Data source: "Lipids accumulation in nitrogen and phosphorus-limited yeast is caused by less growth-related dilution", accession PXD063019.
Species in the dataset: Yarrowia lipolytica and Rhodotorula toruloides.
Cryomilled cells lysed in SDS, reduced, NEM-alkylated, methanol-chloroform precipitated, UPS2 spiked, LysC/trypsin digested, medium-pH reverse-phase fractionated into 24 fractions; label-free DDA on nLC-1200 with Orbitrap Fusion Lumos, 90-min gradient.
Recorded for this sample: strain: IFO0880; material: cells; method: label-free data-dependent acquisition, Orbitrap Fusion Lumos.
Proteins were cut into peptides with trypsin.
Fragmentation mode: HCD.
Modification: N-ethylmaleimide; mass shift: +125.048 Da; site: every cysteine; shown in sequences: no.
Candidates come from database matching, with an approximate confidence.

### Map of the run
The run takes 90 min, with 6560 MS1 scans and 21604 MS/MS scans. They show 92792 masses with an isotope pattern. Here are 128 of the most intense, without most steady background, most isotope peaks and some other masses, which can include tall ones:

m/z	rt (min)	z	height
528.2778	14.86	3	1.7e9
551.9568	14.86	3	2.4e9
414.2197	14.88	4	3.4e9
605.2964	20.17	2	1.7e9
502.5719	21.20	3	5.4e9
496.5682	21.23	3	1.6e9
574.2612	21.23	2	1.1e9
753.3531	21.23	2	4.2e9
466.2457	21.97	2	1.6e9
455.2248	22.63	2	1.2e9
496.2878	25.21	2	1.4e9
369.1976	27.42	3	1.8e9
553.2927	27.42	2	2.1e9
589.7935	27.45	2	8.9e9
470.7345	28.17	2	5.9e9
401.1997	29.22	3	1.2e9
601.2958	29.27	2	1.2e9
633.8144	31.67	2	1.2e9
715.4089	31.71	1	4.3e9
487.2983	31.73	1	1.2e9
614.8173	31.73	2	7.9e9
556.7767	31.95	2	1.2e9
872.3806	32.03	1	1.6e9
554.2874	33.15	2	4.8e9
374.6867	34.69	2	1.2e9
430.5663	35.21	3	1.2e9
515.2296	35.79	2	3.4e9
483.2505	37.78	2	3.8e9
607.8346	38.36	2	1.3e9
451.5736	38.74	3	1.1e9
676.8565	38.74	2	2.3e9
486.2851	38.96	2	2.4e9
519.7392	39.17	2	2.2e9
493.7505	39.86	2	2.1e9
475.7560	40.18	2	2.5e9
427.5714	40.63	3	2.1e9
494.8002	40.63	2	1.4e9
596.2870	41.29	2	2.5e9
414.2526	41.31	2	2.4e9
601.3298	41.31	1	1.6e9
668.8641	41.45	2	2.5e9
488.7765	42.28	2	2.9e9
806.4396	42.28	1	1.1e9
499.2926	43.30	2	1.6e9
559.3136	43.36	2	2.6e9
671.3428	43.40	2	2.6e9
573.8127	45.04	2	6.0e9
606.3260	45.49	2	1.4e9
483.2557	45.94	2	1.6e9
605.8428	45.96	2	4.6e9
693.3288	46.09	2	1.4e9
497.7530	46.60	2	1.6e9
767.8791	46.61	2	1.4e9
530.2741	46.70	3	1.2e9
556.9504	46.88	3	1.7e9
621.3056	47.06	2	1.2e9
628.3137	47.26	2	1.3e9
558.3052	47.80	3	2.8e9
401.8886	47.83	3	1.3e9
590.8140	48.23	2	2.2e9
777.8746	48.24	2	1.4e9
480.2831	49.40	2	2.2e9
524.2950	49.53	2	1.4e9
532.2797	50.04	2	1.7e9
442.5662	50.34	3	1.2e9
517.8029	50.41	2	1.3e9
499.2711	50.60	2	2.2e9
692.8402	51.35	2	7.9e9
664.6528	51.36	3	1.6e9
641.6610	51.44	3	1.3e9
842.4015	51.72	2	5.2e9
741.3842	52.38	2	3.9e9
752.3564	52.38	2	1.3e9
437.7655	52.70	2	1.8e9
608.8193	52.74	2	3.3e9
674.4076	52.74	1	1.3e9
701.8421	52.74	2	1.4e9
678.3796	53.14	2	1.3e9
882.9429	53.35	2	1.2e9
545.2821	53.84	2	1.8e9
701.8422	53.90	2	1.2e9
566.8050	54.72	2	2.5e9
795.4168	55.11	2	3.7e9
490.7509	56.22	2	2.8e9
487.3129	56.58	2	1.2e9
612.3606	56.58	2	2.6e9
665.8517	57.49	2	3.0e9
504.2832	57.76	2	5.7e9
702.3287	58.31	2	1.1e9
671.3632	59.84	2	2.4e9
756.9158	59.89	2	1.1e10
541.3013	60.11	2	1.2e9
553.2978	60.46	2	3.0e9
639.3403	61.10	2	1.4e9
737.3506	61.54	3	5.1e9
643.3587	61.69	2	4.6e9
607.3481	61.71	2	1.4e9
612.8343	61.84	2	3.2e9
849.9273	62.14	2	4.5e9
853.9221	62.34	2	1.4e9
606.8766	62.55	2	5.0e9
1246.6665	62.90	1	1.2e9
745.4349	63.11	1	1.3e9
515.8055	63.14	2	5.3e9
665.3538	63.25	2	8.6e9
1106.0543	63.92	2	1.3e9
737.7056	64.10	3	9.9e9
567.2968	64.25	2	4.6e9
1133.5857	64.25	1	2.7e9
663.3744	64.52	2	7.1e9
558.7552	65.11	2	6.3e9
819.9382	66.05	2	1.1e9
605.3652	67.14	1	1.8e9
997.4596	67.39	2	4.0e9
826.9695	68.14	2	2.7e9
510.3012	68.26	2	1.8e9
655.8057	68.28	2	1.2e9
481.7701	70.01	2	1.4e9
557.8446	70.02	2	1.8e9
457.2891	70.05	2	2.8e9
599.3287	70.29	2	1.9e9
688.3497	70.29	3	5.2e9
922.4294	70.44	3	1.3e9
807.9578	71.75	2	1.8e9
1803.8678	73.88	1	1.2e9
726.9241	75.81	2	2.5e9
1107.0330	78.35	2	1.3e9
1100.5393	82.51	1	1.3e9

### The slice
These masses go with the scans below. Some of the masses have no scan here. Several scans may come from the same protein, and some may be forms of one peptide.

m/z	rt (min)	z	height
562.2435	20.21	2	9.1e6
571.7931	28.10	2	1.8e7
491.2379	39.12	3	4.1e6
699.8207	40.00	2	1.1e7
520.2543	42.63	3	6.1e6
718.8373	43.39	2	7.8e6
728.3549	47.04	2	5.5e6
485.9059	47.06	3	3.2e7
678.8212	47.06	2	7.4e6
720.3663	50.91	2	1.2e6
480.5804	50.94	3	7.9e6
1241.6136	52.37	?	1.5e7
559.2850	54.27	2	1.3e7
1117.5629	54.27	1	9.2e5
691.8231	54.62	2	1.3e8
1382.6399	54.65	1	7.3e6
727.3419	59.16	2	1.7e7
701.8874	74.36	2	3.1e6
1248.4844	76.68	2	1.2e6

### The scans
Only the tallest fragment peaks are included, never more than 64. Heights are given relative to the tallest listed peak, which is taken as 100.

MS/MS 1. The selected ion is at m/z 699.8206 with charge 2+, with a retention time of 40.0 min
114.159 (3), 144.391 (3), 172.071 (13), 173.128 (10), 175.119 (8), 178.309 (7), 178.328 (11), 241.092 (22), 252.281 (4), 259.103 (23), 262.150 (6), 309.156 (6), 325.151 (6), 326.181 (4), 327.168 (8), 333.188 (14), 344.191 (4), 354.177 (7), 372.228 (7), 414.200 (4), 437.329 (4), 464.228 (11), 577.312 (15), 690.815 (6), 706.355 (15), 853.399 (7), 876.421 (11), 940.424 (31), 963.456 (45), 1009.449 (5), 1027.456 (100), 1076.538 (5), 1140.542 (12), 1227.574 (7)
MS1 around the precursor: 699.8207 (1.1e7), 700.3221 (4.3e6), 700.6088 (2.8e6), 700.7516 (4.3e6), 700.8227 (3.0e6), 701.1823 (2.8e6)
Ions assigned:
175.119	y1 +R
262.150	y2 +S
333.188	y3 +A
464.228	y4 +M
577.312	y5 +L
706.355	y6 +E
853.399	y7 +M[+15.9949]
940.424	y8 +S
1027.456	y9 +S
1140.542	y10 +I
1227.574	y11 +S
172.071	b2 +GN
259.103	b3 +S
876.421	y8-CH4SO
963.456	y9-CH4SO
1009.449	y9-H2O
1076.538	y10-CH4SO
241.092	b3-H2O
354.177	b4-H2O
690.815	parent-H2O(2+)
Best candidate: GNSISSM[+15.9949]ELMASR (confidence 99%)
Source protein: Small nuclear ribonucleoprotein G (Rt10032_c01g0213, A0A511K889)

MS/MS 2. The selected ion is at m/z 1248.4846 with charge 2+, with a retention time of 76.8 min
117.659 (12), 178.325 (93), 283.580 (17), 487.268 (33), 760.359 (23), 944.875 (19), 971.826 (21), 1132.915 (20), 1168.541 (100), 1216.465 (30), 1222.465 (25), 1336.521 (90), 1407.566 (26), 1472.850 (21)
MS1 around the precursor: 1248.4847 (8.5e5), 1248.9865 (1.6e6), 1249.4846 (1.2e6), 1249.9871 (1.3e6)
Ions assigned:
487.268	y4
760.359	y7 +SDA
1222.465	y10 +CSM[+15.9949]
1336.521	y12 +GG
1407.566	y13 +A
Best candidate: FLGGECECAGGCSM[+15.9949]SDAGPWK (confidence 90%)
Source protein: BY PROTMAP: gi|472581343|gb|EMS19082.1| Sec14-like protein [Rhodosporidium toruloides NP11] gi|647395472|emb|CDR36909.1| RHTO0S02e08416g1_1 [Rhodosporidium toruloides] (FGENESH: predicted gene_8.224, A0A0K3CHT4)

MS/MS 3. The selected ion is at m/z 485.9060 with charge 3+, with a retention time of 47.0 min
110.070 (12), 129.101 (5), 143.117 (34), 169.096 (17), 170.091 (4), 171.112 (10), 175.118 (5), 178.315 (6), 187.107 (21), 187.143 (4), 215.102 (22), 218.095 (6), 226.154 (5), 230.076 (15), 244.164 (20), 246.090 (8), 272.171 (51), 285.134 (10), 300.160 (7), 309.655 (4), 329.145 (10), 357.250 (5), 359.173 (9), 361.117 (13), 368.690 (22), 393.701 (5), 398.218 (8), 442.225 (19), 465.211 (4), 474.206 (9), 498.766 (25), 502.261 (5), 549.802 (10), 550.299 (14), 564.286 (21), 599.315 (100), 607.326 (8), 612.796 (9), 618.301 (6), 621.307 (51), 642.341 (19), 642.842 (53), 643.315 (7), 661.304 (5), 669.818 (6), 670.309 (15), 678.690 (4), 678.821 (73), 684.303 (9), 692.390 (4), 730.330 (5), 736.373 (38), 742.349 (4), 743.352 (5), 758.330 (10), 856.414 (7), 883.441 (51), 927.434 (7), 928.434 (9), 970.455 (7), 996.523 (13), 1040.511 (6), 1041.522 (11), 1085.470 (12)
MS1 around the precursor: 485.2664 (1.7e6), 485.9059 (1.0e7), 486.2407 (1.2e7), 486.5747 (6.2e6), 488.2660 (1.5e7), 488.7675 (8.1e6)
Ions assigned:
175.118	y1 +R
272.171	y2 +P
502.261	y4 +TE
599.315	y5 +P
300.160	y5(2+)
736.373	y6 +H
368.690	y6(2+)
883.441	y7 +F
442.225	y7(2+)
996.523	y8 +I
498.766	y8(2+)
564.286	y9(2+) +M
621.307	y10(2+) +N
678.821	y11(2+) +D
215.102	b2 +VD
329.145	b3 +N
612.796	y10-NH3(2+)
669.818	y11-H2O(2+)
670.309	y11-NH3(2+)
187.107	a2
218.095	internal NM-CO
230.076	internal DN
246.090	internal NM
285.134	internal FH
359.173	internal NMI
361.117	internal DNM
398.218	internal IFH
465.211	internal HPTE
110.070	imm H
Best candidate: VDNMIFHPTEPR (confidence 99%)
Source protein: BY PROTMAP: gi|472585087|gb|EMS22653.1| aminoglycoside phosphotransferase [Rhodosporidium toruloides NP11] gi|647403409|emb|CDR49537.1| RHTO0S27e01772g1_1 [Rhodosporidium toruloides] (FGENESH: predicted gene_6.80, A0A0K3CFH3)

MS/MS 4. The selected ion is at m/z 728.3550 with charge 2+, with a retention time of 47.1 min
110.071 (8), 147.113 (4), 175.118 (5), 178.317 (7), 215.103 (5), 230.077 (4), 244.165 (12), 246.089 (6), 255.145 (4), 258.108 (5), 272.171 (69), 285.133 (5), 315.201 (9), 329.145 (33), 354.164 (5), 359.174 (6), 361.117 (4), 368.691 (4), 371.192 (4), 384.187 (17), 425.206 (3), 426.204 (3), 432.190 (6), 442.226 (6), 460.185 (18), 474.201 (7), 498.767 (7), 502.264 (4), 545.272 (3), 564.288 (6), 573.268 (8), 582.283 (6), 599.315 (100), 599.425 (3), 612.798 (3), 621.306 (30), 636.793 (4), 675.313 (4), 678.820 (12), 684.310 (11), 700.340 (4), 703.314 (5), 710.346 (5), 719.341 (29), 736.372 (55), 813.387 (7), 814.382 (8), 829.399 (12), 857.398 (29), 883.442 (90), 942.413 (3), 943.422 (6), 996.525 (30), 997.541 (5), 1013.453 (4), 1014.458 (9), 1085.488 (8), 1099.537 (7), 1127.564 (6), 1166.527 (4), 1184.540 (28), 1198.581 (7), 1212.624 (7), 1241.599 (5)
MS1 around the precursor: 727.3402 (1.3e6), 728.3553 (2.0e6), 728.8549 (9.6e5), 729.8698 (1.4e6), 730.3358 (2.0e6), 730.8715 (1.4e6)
Same neutral mass as scan 3, in a different charge state and at about the same time. The peaks in common include that scan's y6(2+), y7, y7(2+), y8, y8(2+), y9(2+), y10(2+) and y11(2+).
Ions assigned:
175.118	y1 +R
272.171	y2 +P
502.264	y4 +TE
599.315	y5 +P
736.372	y6 +H
368.691	y6(2+)
883.442	y7 +F
442.226	y7(2+)
996.525	y8 +I
498.767	y8(2+)
1127.564	y9 +M
564.288	y9(2+)
1241.599	y10 +N
621.306	y10(2+)
678.820	y11(2+) +D
215.103	b2 +VD
329.145	b3 +N
460.185	b4 +M
573.268	b5 +I
857.398	b7 +FH
1184.540	b10 +PTE
255.145	y2-NH3
384.187	y3-NH3
582.283	y5-NH3
612.798	y10-NH3(2+)
703.314	b6-NH3
1166.527	b10-H2O
432.190	a4
545.272	a5
829.399	a7
230.077	internal DN
246.089	internal NM
285.133	internal FH
359.174	internal NMI
361.117	internal DNM
474.201	internal DNMI
110.071	imm H
Best candidate: VDNMIFHPTEPR (confidence 99%)
Source protein: BY PROTMAP: gi|472585087|gb|EMS22653.1| aminoglycoside phosphotransferase [Rhodosporidium toruloides NP11] gi|647403409|emb|CDR49537.1| RHTO0S27e01772g1_1 [Rhodosporidium toruloides] (FGENESH: predicted gene_6.80, A0A0K3CFH3)

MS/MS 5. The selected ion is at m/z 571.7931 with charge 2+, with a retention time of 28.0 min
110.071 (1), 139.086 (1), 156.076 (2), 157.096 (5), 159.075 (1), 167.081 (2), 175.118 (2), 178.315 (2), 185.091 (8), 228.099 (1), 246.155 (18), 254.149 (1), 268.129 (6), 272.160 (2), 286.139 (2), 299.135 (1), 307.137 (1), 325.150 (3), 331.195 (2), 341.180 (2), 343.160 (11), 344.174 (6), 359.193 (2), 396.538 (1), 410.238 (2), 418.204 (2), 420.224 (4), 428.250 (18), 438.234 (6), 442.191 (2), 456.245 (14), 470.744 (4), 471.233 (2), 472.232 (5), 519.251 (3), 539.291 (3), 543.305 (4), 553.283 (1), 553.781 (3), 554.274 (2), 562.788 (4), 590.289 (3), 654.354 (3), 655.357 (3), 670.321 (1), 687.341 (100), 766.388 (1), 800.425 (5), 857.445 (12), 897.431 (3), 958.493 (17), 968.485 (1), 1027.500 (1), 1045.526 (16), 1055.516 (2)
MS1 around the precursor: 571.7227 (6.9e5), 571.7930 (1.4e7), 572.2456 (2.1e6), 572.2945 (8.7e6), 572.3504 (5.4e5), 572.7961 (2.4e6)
Ions assigned:
175.118	y1 +R
246.155	y2 +A
418.204	y4 +GD
519.251	y5 +T
590.289	y6 +A
687.341	y7 +P
344.174	y7(2+)
800.425	y8 +L
857.445	y9 +G
958.493	y10 +T
1045.526	y11 +S
185.091	b2 +PS
286.139	b3 +T
343.160	b4 +G
456.245	b5 +L
897.431	b10
420.224	y9-H2O(2+)
470.744	y10-H2O(2+)
471.233	y10-NH3(2+)
167.081	b2-H2O
268.129	b3-H2O
325.150	b4-H2O
438.234	b5-H2O
157.096	a2
428.250	a5
562.788	parent-H2O(2+)
159.075	internal TG
254.149	internal TGL-H2O
272.160	internal TGL
359.193	internal STGL
442.191	internal PATGD
Best candidate: PSTGLPATGDAR (confidence 90%)

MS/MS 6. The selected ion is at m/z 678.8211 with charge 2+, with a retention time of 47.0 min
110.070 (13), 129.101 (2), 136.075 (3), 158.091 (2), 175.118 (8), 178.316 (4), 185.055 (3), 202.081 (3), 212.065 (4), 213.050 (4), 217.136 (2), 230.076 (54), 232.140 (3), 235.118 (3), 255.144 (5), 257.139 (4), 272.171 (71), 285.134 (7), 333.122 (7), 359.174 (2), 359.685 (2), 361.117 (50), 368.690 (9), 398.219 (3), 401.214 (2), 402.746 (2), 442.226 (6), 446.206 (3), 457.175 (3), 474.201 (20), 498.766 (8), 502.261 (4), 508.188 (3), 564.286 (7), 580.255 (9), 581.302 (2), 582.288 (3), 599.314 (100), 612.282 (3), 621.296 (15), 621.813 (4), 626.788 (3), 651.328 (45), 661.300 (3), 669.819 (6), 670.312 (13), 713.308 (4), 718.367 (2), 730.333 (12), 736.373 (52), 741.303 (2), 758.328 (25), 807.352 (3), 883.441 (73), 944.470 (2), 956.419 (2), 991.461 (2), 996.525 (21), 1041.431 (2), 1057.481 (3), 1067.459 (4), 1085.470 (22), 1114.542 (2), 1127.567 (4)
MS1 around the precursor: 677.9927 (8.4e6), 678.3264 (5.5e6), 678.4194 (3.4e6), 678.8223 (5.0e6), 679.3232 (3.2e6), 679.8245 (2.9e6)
Relative to scan 4, this peptide measures about 99.07 Da lighter. The two peak together, so the shorter may have broken off the longer in the ion source. The peaks in common include scan 4's y6, y6(2+), y7, y7(2+), y8, y8(2+), y9 and y9(2+). Moved by the same mass: that scan's b3 to 230.076 (b2 here), b4 to 361.117 (b3 here), b5 to 474.201 (b4 here), b7 to 758.328 (b6 here), b10 to 1085.470 (b9 here).
Ions assigned:
175.118	y1 +R
272.171	y2 +P
401.214	y3 +E
502.261	y4 +T
599.314	y5 +P
736.373	y6 +H
368.690	y6(2+)
883.441	y7 +F
442.226	y7(2+)
996.525	y8 +I
498.766	y8(2+)
1127.567	y9 +M
564.286	y9(2+)
230.076	b2 +DN
361.117	b3 +M
474.201	b4 +I
758.328	b6 +FH
956.419	b8 +PT
1085.470	b9 +E
158.091	y1-NH3
255.144	y2-NH3
581.302	y5-H2O
582.288	y5-NH3
718.367	y6-H2O
359.685	y6-H2O(2+)
212.065	b2-H2O
213.050	b2-NH3
457.175	b4-NH3
741.303	b6-NH3
1067.459	b9-H2O
202.081	a2
333.122	a3
446.206	a4
730.333	a6
1057.481	a9
669.819	parent-H2O(2+)
670.312	parent-NH3(2+)
235.118	internal HP
257.139	internal FH-CO
285.134	internal FH
359.174	internal NMI
398.219	internal IFH
110.070	imm H
Best candidate: DNMIFHPTEPR (confidence 99%)
Source protein: BY PROTMAP: gi|472585087|gb|EMS22653.1| aminoglycoside phosphotransferase [Rhodosporidium toruloides NP11] gi|647403409|emb|CDR49537.1| RHTO0S27e01772g1_1 [Rhodosporidium toruloides] (FGENESH: predicted gene_6.80, A0A0K3CFH3)

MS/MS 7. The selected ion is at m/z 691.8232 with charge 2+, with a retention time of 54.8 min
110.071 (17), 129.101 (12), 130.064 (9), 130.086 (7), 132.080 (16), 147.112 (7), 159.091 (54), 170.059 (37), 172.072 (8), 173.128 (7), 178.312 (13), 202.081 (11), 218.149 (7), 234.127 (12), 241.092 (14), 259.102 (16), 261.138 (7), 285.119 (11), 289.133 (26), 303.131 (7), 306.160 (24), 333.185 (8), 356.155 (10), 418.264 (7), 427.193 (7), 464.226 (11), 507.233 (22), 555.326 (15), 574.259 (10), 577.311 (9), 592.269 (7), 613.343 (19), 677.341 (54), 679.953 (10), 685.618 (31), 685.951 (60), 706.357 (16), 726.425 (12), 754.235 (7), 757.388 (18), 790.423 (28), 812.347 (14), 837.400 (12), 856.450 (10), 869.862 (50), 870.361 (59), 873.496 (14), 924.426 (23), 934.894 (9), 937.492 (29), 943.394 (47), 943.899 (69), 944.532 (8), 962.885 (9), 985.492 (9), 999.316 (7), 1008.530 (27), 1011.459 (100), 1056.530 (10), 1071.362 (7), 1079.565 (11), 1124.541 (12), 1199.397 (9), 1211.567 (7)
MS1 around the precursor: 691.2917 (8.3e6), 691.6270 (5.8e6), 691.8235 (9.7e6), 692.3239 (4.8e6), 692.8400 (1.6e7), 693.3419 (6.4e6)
Relative to scan 1, the neutral mass is about 15.99 Da lighter. Recurring here: scan 1's b2, b3, y3, y4, y5 and y6. Moved by the same mass: scan 1's y7 to 837.400, y8 to 924.426, y9 to 1011.459, y10 to 1124.541, y11 to 1211.567.
Ions assigned:
333.185	y3 +ASR
464.226	y4 +M
577.311	y5 +L
706.357	y6 +E
837.400	y7 +M
924.426	y8 +S
1011.459	y9 +S
1124.541	y10 +I
1211.567	y11 +S
172.072	b2 +GN
259.102	b3 +S
241.092	b3-H2O
Best candidate: GNSISSMELMASR (confidence 99%)
Source protein: Small nuclear ribonucleoprotein G (Rt10032_c01g0213, A0A511K889)

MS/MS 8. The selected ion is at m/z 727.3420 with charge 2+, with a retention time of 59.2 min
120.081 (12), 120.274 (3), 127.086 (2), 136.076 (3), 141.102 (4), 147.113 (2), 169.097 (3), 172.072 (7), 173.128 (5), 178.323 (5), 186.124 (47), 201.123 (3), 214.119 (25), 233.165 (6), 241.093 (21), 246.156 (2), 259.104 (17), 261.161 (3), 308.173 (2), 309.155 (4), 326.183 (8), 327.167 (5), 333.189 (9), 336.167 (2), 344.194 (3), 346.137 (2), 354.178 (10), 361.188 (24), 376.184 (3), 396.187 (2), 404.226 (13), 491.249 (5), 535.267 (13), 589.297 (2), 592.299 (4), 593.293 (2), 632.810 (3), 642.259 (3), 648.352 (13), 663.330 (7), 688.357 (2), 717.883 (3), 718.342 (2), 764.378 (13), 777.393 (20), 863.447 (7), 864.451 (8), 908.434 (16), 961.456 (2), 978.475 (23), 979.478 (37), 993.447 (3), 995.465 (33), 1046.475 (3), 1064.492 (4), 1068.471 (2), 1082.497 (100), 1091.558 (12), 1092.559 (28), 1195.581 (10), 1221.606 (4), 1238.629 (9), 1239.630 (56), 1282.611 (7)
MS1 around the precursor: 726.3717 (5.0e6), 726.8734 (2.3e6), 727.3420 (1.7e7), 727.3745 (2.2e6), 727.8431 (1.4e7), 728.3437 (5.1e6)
Relative to scan 7, this peptide measures about 71.04 Da heavier. Shared peaks include scan 7's b2 and b3. Moved by the same mass: scan 7's y3 to 404.226 (y4 here), y4 to 535.267 (y5 here), y5 to 648.352 (y6 here), y6 to 777.393 (y7 here), y7 to 908.434 (y8 here).
Ions assigned:
246.156	y2 +RA
333.189	y3 +S
404.226	y4 +A
535.267	y5 +M
648.352	y6 +L
777.393	y7 +E
908.434	y8 +M
995.465	y9 +S
1082.497	y10 +S
1195.581	y11 +I
1282.611	y12 +S
172.072	b2 +GN
259.104	b3 +S
1064.492	y10-H2O
632.810	y12-H2O(2+)
241.093	b3-H2O
354.178	b4-H2O
718.342	parent-H2O(2+)
173.128	internal SI-CO
201.123	internal SI
Best candidate: GNSISSMELMASRA (confidence 99%)
Source protein: Small nuclear ribonucleoprotein G (Rt10032_c01g0213, A0A511K889)
Another precursor seems to contribute: NVFIDVTATDQTK (2+), giving y1 147.113, b2 214.119, b3 361.188, y4 491.249, b5 589.297, y5 592.299, y6 663.330, y7 764.378, y8 863.447, y9 978.475, y10 1091.558, y11 1238.629

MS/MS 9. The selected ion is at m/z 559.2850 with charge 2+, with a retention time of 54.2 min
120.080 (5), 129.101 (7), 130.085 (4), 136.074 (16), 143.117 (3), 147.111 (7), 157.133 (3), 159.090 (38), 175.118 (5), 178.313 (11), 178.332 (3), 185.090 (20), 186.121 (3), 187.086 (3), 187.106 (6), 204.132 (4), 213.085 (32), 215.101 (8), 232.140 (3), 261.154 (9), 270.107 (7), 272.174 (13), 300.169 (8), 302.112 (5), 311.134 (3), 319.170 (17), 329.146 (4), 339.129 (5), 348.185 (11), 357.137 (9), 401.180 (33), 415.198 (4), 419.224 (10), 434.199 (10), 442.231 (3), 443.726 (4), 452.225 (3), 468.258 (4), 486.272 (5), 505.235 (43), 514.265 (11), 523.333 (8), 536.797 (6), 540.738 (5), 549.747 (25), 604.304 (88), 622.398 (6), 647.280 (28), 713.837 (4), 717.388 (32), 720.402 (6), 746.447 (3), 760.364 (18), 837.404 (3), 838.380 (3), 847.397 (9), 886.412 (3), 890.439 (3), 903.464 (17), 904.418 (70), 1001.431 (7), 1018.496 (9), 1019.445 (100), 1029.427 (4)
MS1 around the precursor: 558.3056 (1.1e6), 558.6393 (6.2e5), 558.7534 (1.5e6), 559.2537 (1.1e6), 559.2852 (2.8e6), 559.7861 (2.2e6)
Ions assigned:
175.118	y1 +R
232.140	y2 +G
319.170	y3 +S
434.199	y4 +D
505.235	y5 +A
604.304	y6 +V
717.388	y7 +I
903.464	y8 +W
1018.496	y9 +D
215.101	b2 +VD
401.180	b3 +W
514.265	b4 +I
443.726	y8-NH3(2+)
187.106	a2
486.272	a4
415.198	internal DWI
159.090	imm W
Best candidate: VDWIVADSGR (confidence 99%)
Source protein: CnHHK4 protein (AAT19DRAFT_11443, A0A2S9ZWT2)

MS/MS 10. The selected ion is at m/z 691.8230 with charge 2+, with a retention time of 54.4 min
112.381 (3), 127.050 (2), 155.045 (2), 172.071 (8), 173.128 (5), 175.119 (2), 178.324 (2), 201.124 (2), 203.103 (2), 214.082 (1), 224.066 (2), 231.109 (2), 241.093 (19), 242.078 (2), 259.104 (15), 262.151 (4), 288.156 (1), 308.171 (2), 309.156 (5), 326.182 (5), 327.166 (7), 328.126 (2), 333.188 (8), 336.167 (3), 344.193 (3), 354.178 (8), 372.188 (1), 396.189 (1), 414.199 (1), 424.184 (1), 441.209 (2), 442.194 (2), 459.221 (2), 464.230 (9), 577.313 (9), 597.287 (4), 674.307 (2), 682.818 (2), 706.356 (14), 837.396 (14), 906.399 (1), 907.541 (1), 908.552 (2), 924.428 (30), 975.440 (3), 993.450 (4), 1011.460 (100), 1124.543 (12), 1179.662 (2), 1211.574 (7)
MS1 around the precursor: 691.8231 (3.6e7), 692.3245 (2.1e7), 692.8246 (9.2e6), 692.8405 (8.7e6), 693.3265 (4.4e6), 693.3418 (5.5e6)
Same precursor as scan 7 and at about the same time. Shared peaks include that scan's y4, y5, y6, y7, y8, y9, y10 and y11.
Ions assigned:
175.119	y1 +R
262.151	y2 +S
333.188	y3 +A
464.230	y4 +M
577.313	y5 +L
706.356	y6 +E
837.396	y7 +M
924.428	y8 +S
1011.460	y9 +S
1124.543	y10 +I
1211.574	y11 +S
172.071	b2 +GN
259.104	b3 +S
372.188	b4 +I
459.221	b5 +S
993.450	y9-H2O
597.287	y11-H2O(2+)
155.045	b2-NH3
241.093	b3-H2O
242.078	b3-NH3
354.178	b4-H2O
441.209	b5-H2O
442.194	b5-NH3
231.109	a3
344.193	a4
682.818	parent-H2O(2+)
173.128	internal SI-CO
201.124	internal SI
288.156	internal SIS
Best candidate: GNSISSMELMASR (confidence 99%)
Source protein: Small nuclear ribonucleoprotein G (Rt10032_c01g0213, A0A511K889)

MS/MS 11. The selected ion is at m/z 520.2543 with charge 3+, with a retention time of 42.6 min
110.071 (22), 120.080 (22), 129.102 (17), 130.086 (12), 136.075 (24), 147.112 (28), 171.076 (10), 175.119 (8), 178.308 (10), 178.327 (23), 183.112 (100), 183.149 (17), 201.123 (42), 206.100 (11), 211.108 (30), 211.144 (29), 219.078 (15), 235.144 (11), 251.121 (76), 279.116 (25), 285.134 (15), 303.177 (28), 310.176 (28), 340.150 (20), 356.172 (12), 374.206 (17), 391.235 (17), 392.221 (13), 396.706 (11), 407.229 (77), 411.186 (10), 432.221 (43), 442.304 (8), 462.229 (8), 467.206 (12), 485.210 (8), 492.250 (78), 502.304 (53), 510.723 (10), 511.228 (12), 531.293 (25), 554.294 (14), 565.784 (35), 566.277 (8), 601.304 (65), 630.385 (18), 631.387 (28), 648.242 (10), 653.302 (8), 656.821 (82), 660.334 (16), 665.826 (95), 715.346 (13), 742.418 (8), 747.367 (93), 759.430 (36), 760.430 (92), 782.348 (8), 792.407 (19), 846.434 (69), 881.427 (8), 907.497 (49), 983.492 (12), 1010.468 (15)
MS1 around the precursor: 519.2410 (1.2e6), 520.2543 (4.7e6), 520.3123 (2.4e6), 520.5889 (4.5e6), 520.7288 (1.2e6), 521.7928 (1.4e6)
Ions assigned:
175.119	y1 +R
303.177	y2 +Q
432.221	y3 +E
531.293	y4 +V
660.334	y5 +E
747.367	y6 +S
846.434	y7 +V
983.492	y8 +H
492.250	y8(2+)
565.784	y9(2+) +F
601.304	y10(2+) +A
665.826	y11(2+) +E
656.821	y11-H2O(2+)
211.108	b2-H2O
340.150	b3-H2O
411.186	b4-H2O
881.427	b8-H2O
1010.468	b9-H2O
201.123	a2
285.134	internal FH
356.172	internal AFH
110.071	imm H
120.080	imm F
Best candidate: EVEAFHVSEVEQR (confidence 99%)
Source protein: CnHHK4 protein (AAT19DRAFT_11443, A0A2S9ZWT2)

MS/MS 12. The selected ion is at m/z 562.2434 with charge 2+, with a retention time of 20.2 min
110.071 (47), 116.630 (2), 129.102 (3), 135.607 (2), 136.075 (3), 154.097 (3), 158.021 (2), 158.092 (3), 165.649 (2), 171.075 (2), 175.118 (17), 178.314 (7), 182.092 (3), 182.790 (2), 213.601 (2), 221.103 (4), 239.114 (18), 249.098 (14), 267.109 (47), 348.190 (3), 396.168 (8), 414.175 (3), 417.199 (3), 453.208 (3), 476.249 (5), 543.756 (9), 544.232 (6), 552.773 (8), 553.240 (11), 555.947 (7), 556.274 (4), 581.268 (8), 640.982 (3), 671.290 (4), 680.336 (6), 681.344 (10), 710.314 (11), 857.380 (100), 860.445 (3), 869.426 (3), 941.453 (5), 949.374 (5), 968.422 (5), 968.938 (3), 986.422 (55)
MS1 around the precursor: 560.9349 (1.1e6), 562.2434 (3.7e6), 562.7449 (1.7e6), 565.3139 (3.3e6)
Ions assigned:
175.118	y1 +R
453.208	y3 +YD
581.268	y4 +Q
710.314	y5 +E
857.380	y6 +F
986.422	y7 +E
267.109	b2 +HE
414.175	b3 +F
671.290	b5 +EQ
949.374	b7 +YD
158.092	y1-NH3
968.422	y7-H2O
249.098	b2-H2O
396.168	b3-H2O
239.114	a2
553.240	parent-H2O(2+)
110.071	imm H
136.075	imm Y
Best candidate: HEFEQYDR (confidence 99%)
Source protein: C2 domain protein (AAT19DRAFT_12359, A0A2T0AG04)

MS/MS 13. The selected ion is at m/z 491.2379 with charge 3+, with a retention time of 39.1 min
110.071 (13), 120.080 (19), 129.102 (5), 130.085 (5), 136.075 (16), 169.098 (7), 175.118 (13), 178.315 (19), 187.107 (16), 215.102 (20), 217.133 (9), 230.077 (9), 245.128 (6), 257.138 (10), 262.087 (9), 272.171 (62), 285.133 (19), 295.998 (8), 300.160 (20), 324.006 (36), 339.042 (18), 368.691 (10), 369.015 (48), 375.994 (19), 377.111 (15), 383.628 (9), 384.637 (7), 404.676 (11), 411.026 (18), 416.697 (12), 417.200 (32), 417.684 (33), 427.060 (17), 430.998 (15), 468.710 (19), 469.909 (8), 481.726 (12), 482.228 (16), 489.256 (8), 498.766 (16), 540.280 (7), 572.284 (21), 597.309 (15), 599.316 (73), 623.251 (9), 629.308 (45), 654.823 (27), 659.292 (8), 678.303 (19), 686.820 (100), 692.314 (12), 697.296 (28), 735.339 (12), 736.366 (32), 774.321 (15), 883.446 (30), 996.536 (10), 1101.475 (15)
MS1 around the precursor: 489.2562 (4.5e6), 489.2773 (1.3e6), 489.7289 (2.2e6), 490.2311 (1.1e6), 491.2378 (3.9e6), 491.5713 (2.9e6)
Against scan 3, this peptide measures about 16.00 Da heavier. The peaks in common include scan 3's y2, y5, y5(2+), y6, y6(2+), y7, y8 and y8(2+). Shifted by that mass, divided by the ion's charge: scan 3's y9(2+) to 572.284, y10(2+) to 629.308, y11(2+) to 686.820.
Ions assigned:
175.118	y1 +R
272.171	y2 +P
599.316	y5 +PTE
300.160	y5(2+)
736.366	y6 +H
368.691	y6(2+)
883.446	y7 +F
996.536	y8 +I
498.766	y8(2+)
572.284	y9(2+) +M[+15.9949]
629.308	y10(2+) +N
686.820	y11(2+) +D
215.102	b2 +VD
597.309	y10-CH4SO(2+)
654.823	y11-CH4SO(2+)
678.303	y11-NH3(2+)
187.107	a2
469.909	parent-CH4SO(3+)
230.077	internal DN
257.138	internal FH-CO
262.087	internal NM[+15.9949]
285.133	internal FH
377.111	internal DNM[+15.9949]
110.071	imm H
120.080	imm F
Best candidate: VDNM[+15.9949]IFHPTEPR (confidence 99%)
Source protein: BY PROTMAP: gi|472585087|gb|EMS22653.1| aminoglycoside phosphotransferase [Rhodosporidium toruloides NP11] gi|647403409|emb|CDR49537.1| RHTO0S27e01772g1_1 [Rhodosporidium toruloides] (FGENESH: predicted gene_6.80, A0A0K3CFH3)

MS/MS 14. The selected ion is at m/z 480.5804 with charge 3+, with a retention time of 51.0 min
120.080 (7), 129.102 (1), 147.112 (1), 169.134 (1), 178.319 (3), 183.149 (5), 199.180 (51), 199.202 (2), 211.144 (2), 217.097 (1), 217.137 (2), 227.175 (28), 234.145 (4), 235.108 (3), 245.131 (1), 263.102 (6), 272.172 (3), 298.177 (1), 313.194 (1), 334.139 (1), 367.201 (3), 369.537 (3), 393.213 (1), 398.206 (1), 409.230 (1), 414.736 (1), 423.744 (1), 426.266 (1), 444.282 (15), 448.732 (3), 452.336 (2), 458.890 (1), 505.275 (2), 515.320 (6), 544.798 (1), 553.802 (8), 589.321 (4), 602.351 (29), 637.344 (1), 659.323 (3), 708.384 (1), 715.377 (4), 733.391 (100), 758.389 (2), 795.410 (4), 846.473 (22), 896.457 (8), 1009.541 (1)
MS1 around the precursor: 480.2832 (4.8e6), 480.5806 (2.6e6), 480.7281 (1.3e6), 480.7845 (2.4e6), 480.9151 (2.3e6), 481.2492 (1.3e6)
Ions assigned:
272.172	y2 +PR
409.230	y3 +H
637.344	y5 +DL
708.384	y6 +A
795.410	y7 +S
398.206	y7(2+)
896.457	y8 +T
448.732	y8(2+)
1009.541	y9 +I
505.275	y9(2+)
553.802	y10(2+) +P
369.537	y10(3+)
589.321	y11(2+) +A
393.213	y11(3+)
263.102	b2 +FD
334.139	b3 +A
544.798	y10-H2O(2+)
235.108	a2
120.080	imm F
Best candidate: FDAPITSADLHPR (confidence 99%)
Source protein: WD40-repeat-containing domain protein (AAT19DRAFT_10337, A0A2T0A0F5)

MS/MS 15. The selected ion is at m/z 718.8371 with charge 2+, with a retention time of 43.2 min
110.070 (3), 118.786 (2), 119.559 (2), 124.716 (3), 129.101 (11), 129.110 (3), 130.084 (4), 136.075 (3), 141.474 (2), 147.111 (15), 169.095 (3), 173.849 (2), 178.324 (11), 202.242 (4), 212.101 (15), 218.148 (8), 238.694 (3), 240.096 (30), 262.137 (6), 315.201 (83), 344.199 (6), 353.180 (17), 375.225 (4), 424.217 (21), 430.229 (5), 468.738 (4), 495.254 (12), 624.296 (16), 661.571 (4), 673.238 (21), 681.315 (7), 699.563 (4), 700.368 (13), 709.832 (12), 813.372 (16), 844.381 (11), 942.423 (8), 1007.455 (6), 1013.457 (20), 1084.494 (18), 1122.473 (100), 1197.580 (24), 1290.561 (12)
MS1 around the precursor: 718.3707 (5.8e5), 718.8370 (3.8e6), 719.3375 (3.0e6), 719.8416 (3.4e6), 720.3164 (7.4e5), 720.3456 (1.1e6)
Ions assigned:
147.111	y1 +K
218.148	y2 +A
315.201	y3 +P
430.229	y4 +D
813.372	y7 +GYY
942.423	y8 +E
1013.457	y9 +A
1084.494	y10 +A
1197.580	y11 +L
240.096	b2 +QE[-18.0106]
353.180	b3 +L
424.217	b4 +A
495.254	b5 +A
624.296	b6 +E
681.315	b7 +G
844.381	b8 +Y
1007.455	b9 +Y
1122.473	b10 +D
1290.561	b12 +PA
129.101	y1-H2O
130.084	y1-NH3
212.101	a2
709.832	parent-H2O(2+)
169.095	internal PA
136.075	imm Y
Best candidate: QE[-18.0106]LAAEGYYDPAK (confidence 90%)
Source protein: BY PROTMAP: gi|472581343|gb|EMS19082.1| Sec14-like protein [Rhodosporidium toruloides NP11] gi|647395472|emb|CDR36909.1| RHTO0S02e08416g1_1 [Rhodosporidium toruloides] (FGENESH: predicted gene_8.224, A0A0K3CHT4)

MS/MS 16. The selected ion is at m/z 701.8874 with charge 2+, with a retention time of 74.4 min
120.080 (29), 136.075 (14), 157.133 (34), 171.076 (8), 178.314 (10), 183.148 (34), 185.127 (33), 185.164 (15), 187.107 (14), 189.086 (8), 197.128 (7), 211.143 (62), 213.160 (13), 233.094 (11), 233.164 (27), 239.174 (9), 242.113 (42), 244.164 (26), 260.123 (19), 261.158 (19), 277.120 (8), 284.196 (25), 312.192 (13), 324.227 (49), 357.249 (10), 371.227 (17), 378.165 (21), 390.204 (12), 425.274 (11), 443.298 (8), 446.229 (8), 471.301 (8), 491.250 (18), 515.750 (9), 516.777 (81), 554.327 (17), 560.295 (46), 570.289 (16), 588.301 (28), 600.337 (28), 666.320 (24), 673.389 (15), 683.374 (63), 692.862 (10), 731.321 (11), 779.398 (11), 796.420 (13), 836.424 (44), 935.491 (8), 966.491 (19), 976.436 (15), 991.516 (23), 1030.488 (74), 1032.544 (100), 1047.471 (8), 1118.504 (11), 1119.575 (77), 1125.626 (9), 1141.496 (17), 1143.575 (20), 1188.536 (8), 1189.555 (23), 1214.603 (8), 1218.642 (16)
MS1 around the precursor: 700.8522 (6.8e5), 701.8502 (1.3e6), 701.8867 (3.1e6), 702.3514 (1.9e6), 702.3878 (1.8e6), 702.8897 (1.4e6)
Ions assigned:
666.320	y5
779.398	y6 +I
390.204	y6(2+)
836.424	y7 +G
935.491	y8 +V
1032.544	y9 +P
516.777	y9(2+)
1119.575	y10 +S
560.295	y10(2+)
1218.642	y11 +V
185.127	b2 +AL
284.196	b3 +V
371.227	b4 +S
157.133	a2
120.080	imm F
Best candidate: ALVSPVGIFQTDR (confidence 99%)
Source protein: CnHHK4 protein (AAT19DRAFT_11443, A0A2S9ZWT2)

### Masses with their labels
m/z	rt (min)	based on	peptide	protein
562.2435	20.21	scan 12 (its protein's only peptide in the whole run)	HEFEQYDR	C2 domain protein (A0A2T0AG04) (rests on one peptide)
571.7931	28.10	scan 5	PSTGLPATGDAR	-
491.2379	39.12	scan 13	VDNM[+15.9949]IFHPTEPR	BY PROTMAP: gi|472585087|gb|EMS22653.1| aminoglycoside phosphotransferase [Rhodosporidium toruloides NP11] gi|647403409|emb|CDR49537.1| RHTO0S27e01772g1_1 [Rhodosporidium toruloides] (A0A0K3CFH3)
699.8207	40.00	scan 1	GNSISSM[+15.9949]ELMASR	Small nuclear ribonucleoprotein G (A0A511K889)
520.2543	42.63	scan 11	EVEAFHVSEVEQR	CnHHK4 protein (A0A2S9ZWT2)
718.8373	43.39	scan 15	QE[-18.0106]LAAEGYYDPAK	BY PROTMAP: gi|472581343|gb|EMS19082.1| Sec14-like protein [Rhodosporidium toruloides NP11] gi|647395472|emb|CDR36909.1| RHTO0S02e08416g1_1 [Rhodosporidium toruloides] (A0A0K3CHT4)
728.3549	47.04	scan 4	VDNMIFHPTEPR	BY PROTMAP: gi|472585087|gb|EMS22653.1| aminoglycoside phosphotransferase [Rhodosporidium toruloides NP11] gi|647403409|emb|CDR49537.1| RHTO0S27e01772g1_1 [Rhodosporidium toruloides] (A0A0K3CFH3)
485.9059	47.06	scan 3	VDNMIFHPTEPR	BY PROTMAP: gi|472585087|gb|EMS22653.1| aminoglycoside phosphotransferase [Rhodosporidium toruloides NP11] gi|647403409|emb|CDR49537.1| RHTO0S27e01772g1_1 [Rhodosporidium toruloides] (A0A0K3CFH3)
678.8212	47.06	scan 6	DNMIFHPTEPR	BY PROTMAP: gi|472585087|gb|EMS22653.1| aminoglycoside phosphotransferase [Rhodosporidium toruloides NP11] gi|647403409|emb|CDR49537.1| RHTO0S27e01772g1_1 [Rhodosporidium toruloides] (A0A0K3CFH3)
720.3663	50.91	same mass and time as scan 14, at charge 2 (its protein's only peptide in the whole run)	FDAPITSADLHPR	WD40-repeat-containing domain protein (A0A2T0A0F5) (rests on one peptide)
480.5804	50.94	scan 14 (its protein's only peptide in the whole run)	FDAPITSADLHPR	WD40-repeat-containing domain protein (A0A2T0A0F5) (rests on one peptide)
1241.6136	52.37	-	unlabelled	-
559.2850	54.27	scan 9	VDWIVADSGR	CnHHK4 protein (A0A2S9ZWT2)
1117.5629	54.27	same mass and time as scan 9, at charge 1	VDWIVADSGR	CnHHK4 protein (A0A2S9ZWT2)
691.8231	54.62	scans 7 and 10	GNSISSMELMASR	Small nuclear ribonucleoprotein G (A0A511K889)
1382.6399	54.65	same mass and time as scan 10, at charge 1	GNSISSMELMASR	Small nuclear ribonucleoprotein G (A0A511K889)
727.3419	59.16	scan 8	GNSISSMELMASRA	Small nuclear ribonucleoprotein G (A0A511K889)
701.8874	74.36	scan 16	ALVSPVGIFQTDR	CnHHK4 protein (A0A2S9ZWT2)
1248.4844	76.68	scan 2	FLGGECECAGGCSM[+15.9949]SDAGPWK	BY PROTMAP: gi|472581343|gb|EMS19082.1| Sec14-like protein [Rhodosporidium toruloides NP11] gi|647395472|emb|CDR36909.1| RHTO0S02e08416g1_1 [Rhodosporidium toruloides] (A0A0K3CHT4)

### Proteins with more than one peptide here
- Scans 1, 7, 8 and 10: 2 peptides of Small nuclear ribonucleoprotein G (Rt10032_c01g0213, A0A511K889). These scans cover residues 63-76 of its 76 residues.
- Scans 2 and 15: 2 peptides of BY PROTMAP: gi|472581343|gb|EMS19082.1| Sec14-like protein [Rhodosporidium toruloides NP11] gi|647395472|emb|CDR36909.1| RHTO0S02e08416g1_1 [Rhodosporidium toruloides] (FGENESH: predicted gene_8.224, A0A0K3CHT4). These scans cover residues 28-40 and 251-271 of its 318 residues.
- Scans 3, 4, 6 and 13: 2 peptides of BY PROTMAP: gi|472585087|gb|EMS22653.1| aminoglycoside phosphotransferase [Rhodosporidium toruloides NP11] gi|647403409|emb|CDR49537.1| RHTO0S27e01772g1_1 [Rhodosporidium toruloides] (FGENESH: predicted gene_6.80, A0A0K3CFH3). These scans cover residues 244-255 of its 426 residues.
- Scans 9, 11 and 16: 3 peptides of CnHHK4 protein (AAT19DRAFT_11443, A0A2S9ZWT2). These scans cover residues 1942-1954, 2044-2056 and 2204-2213 of its 2546 residues.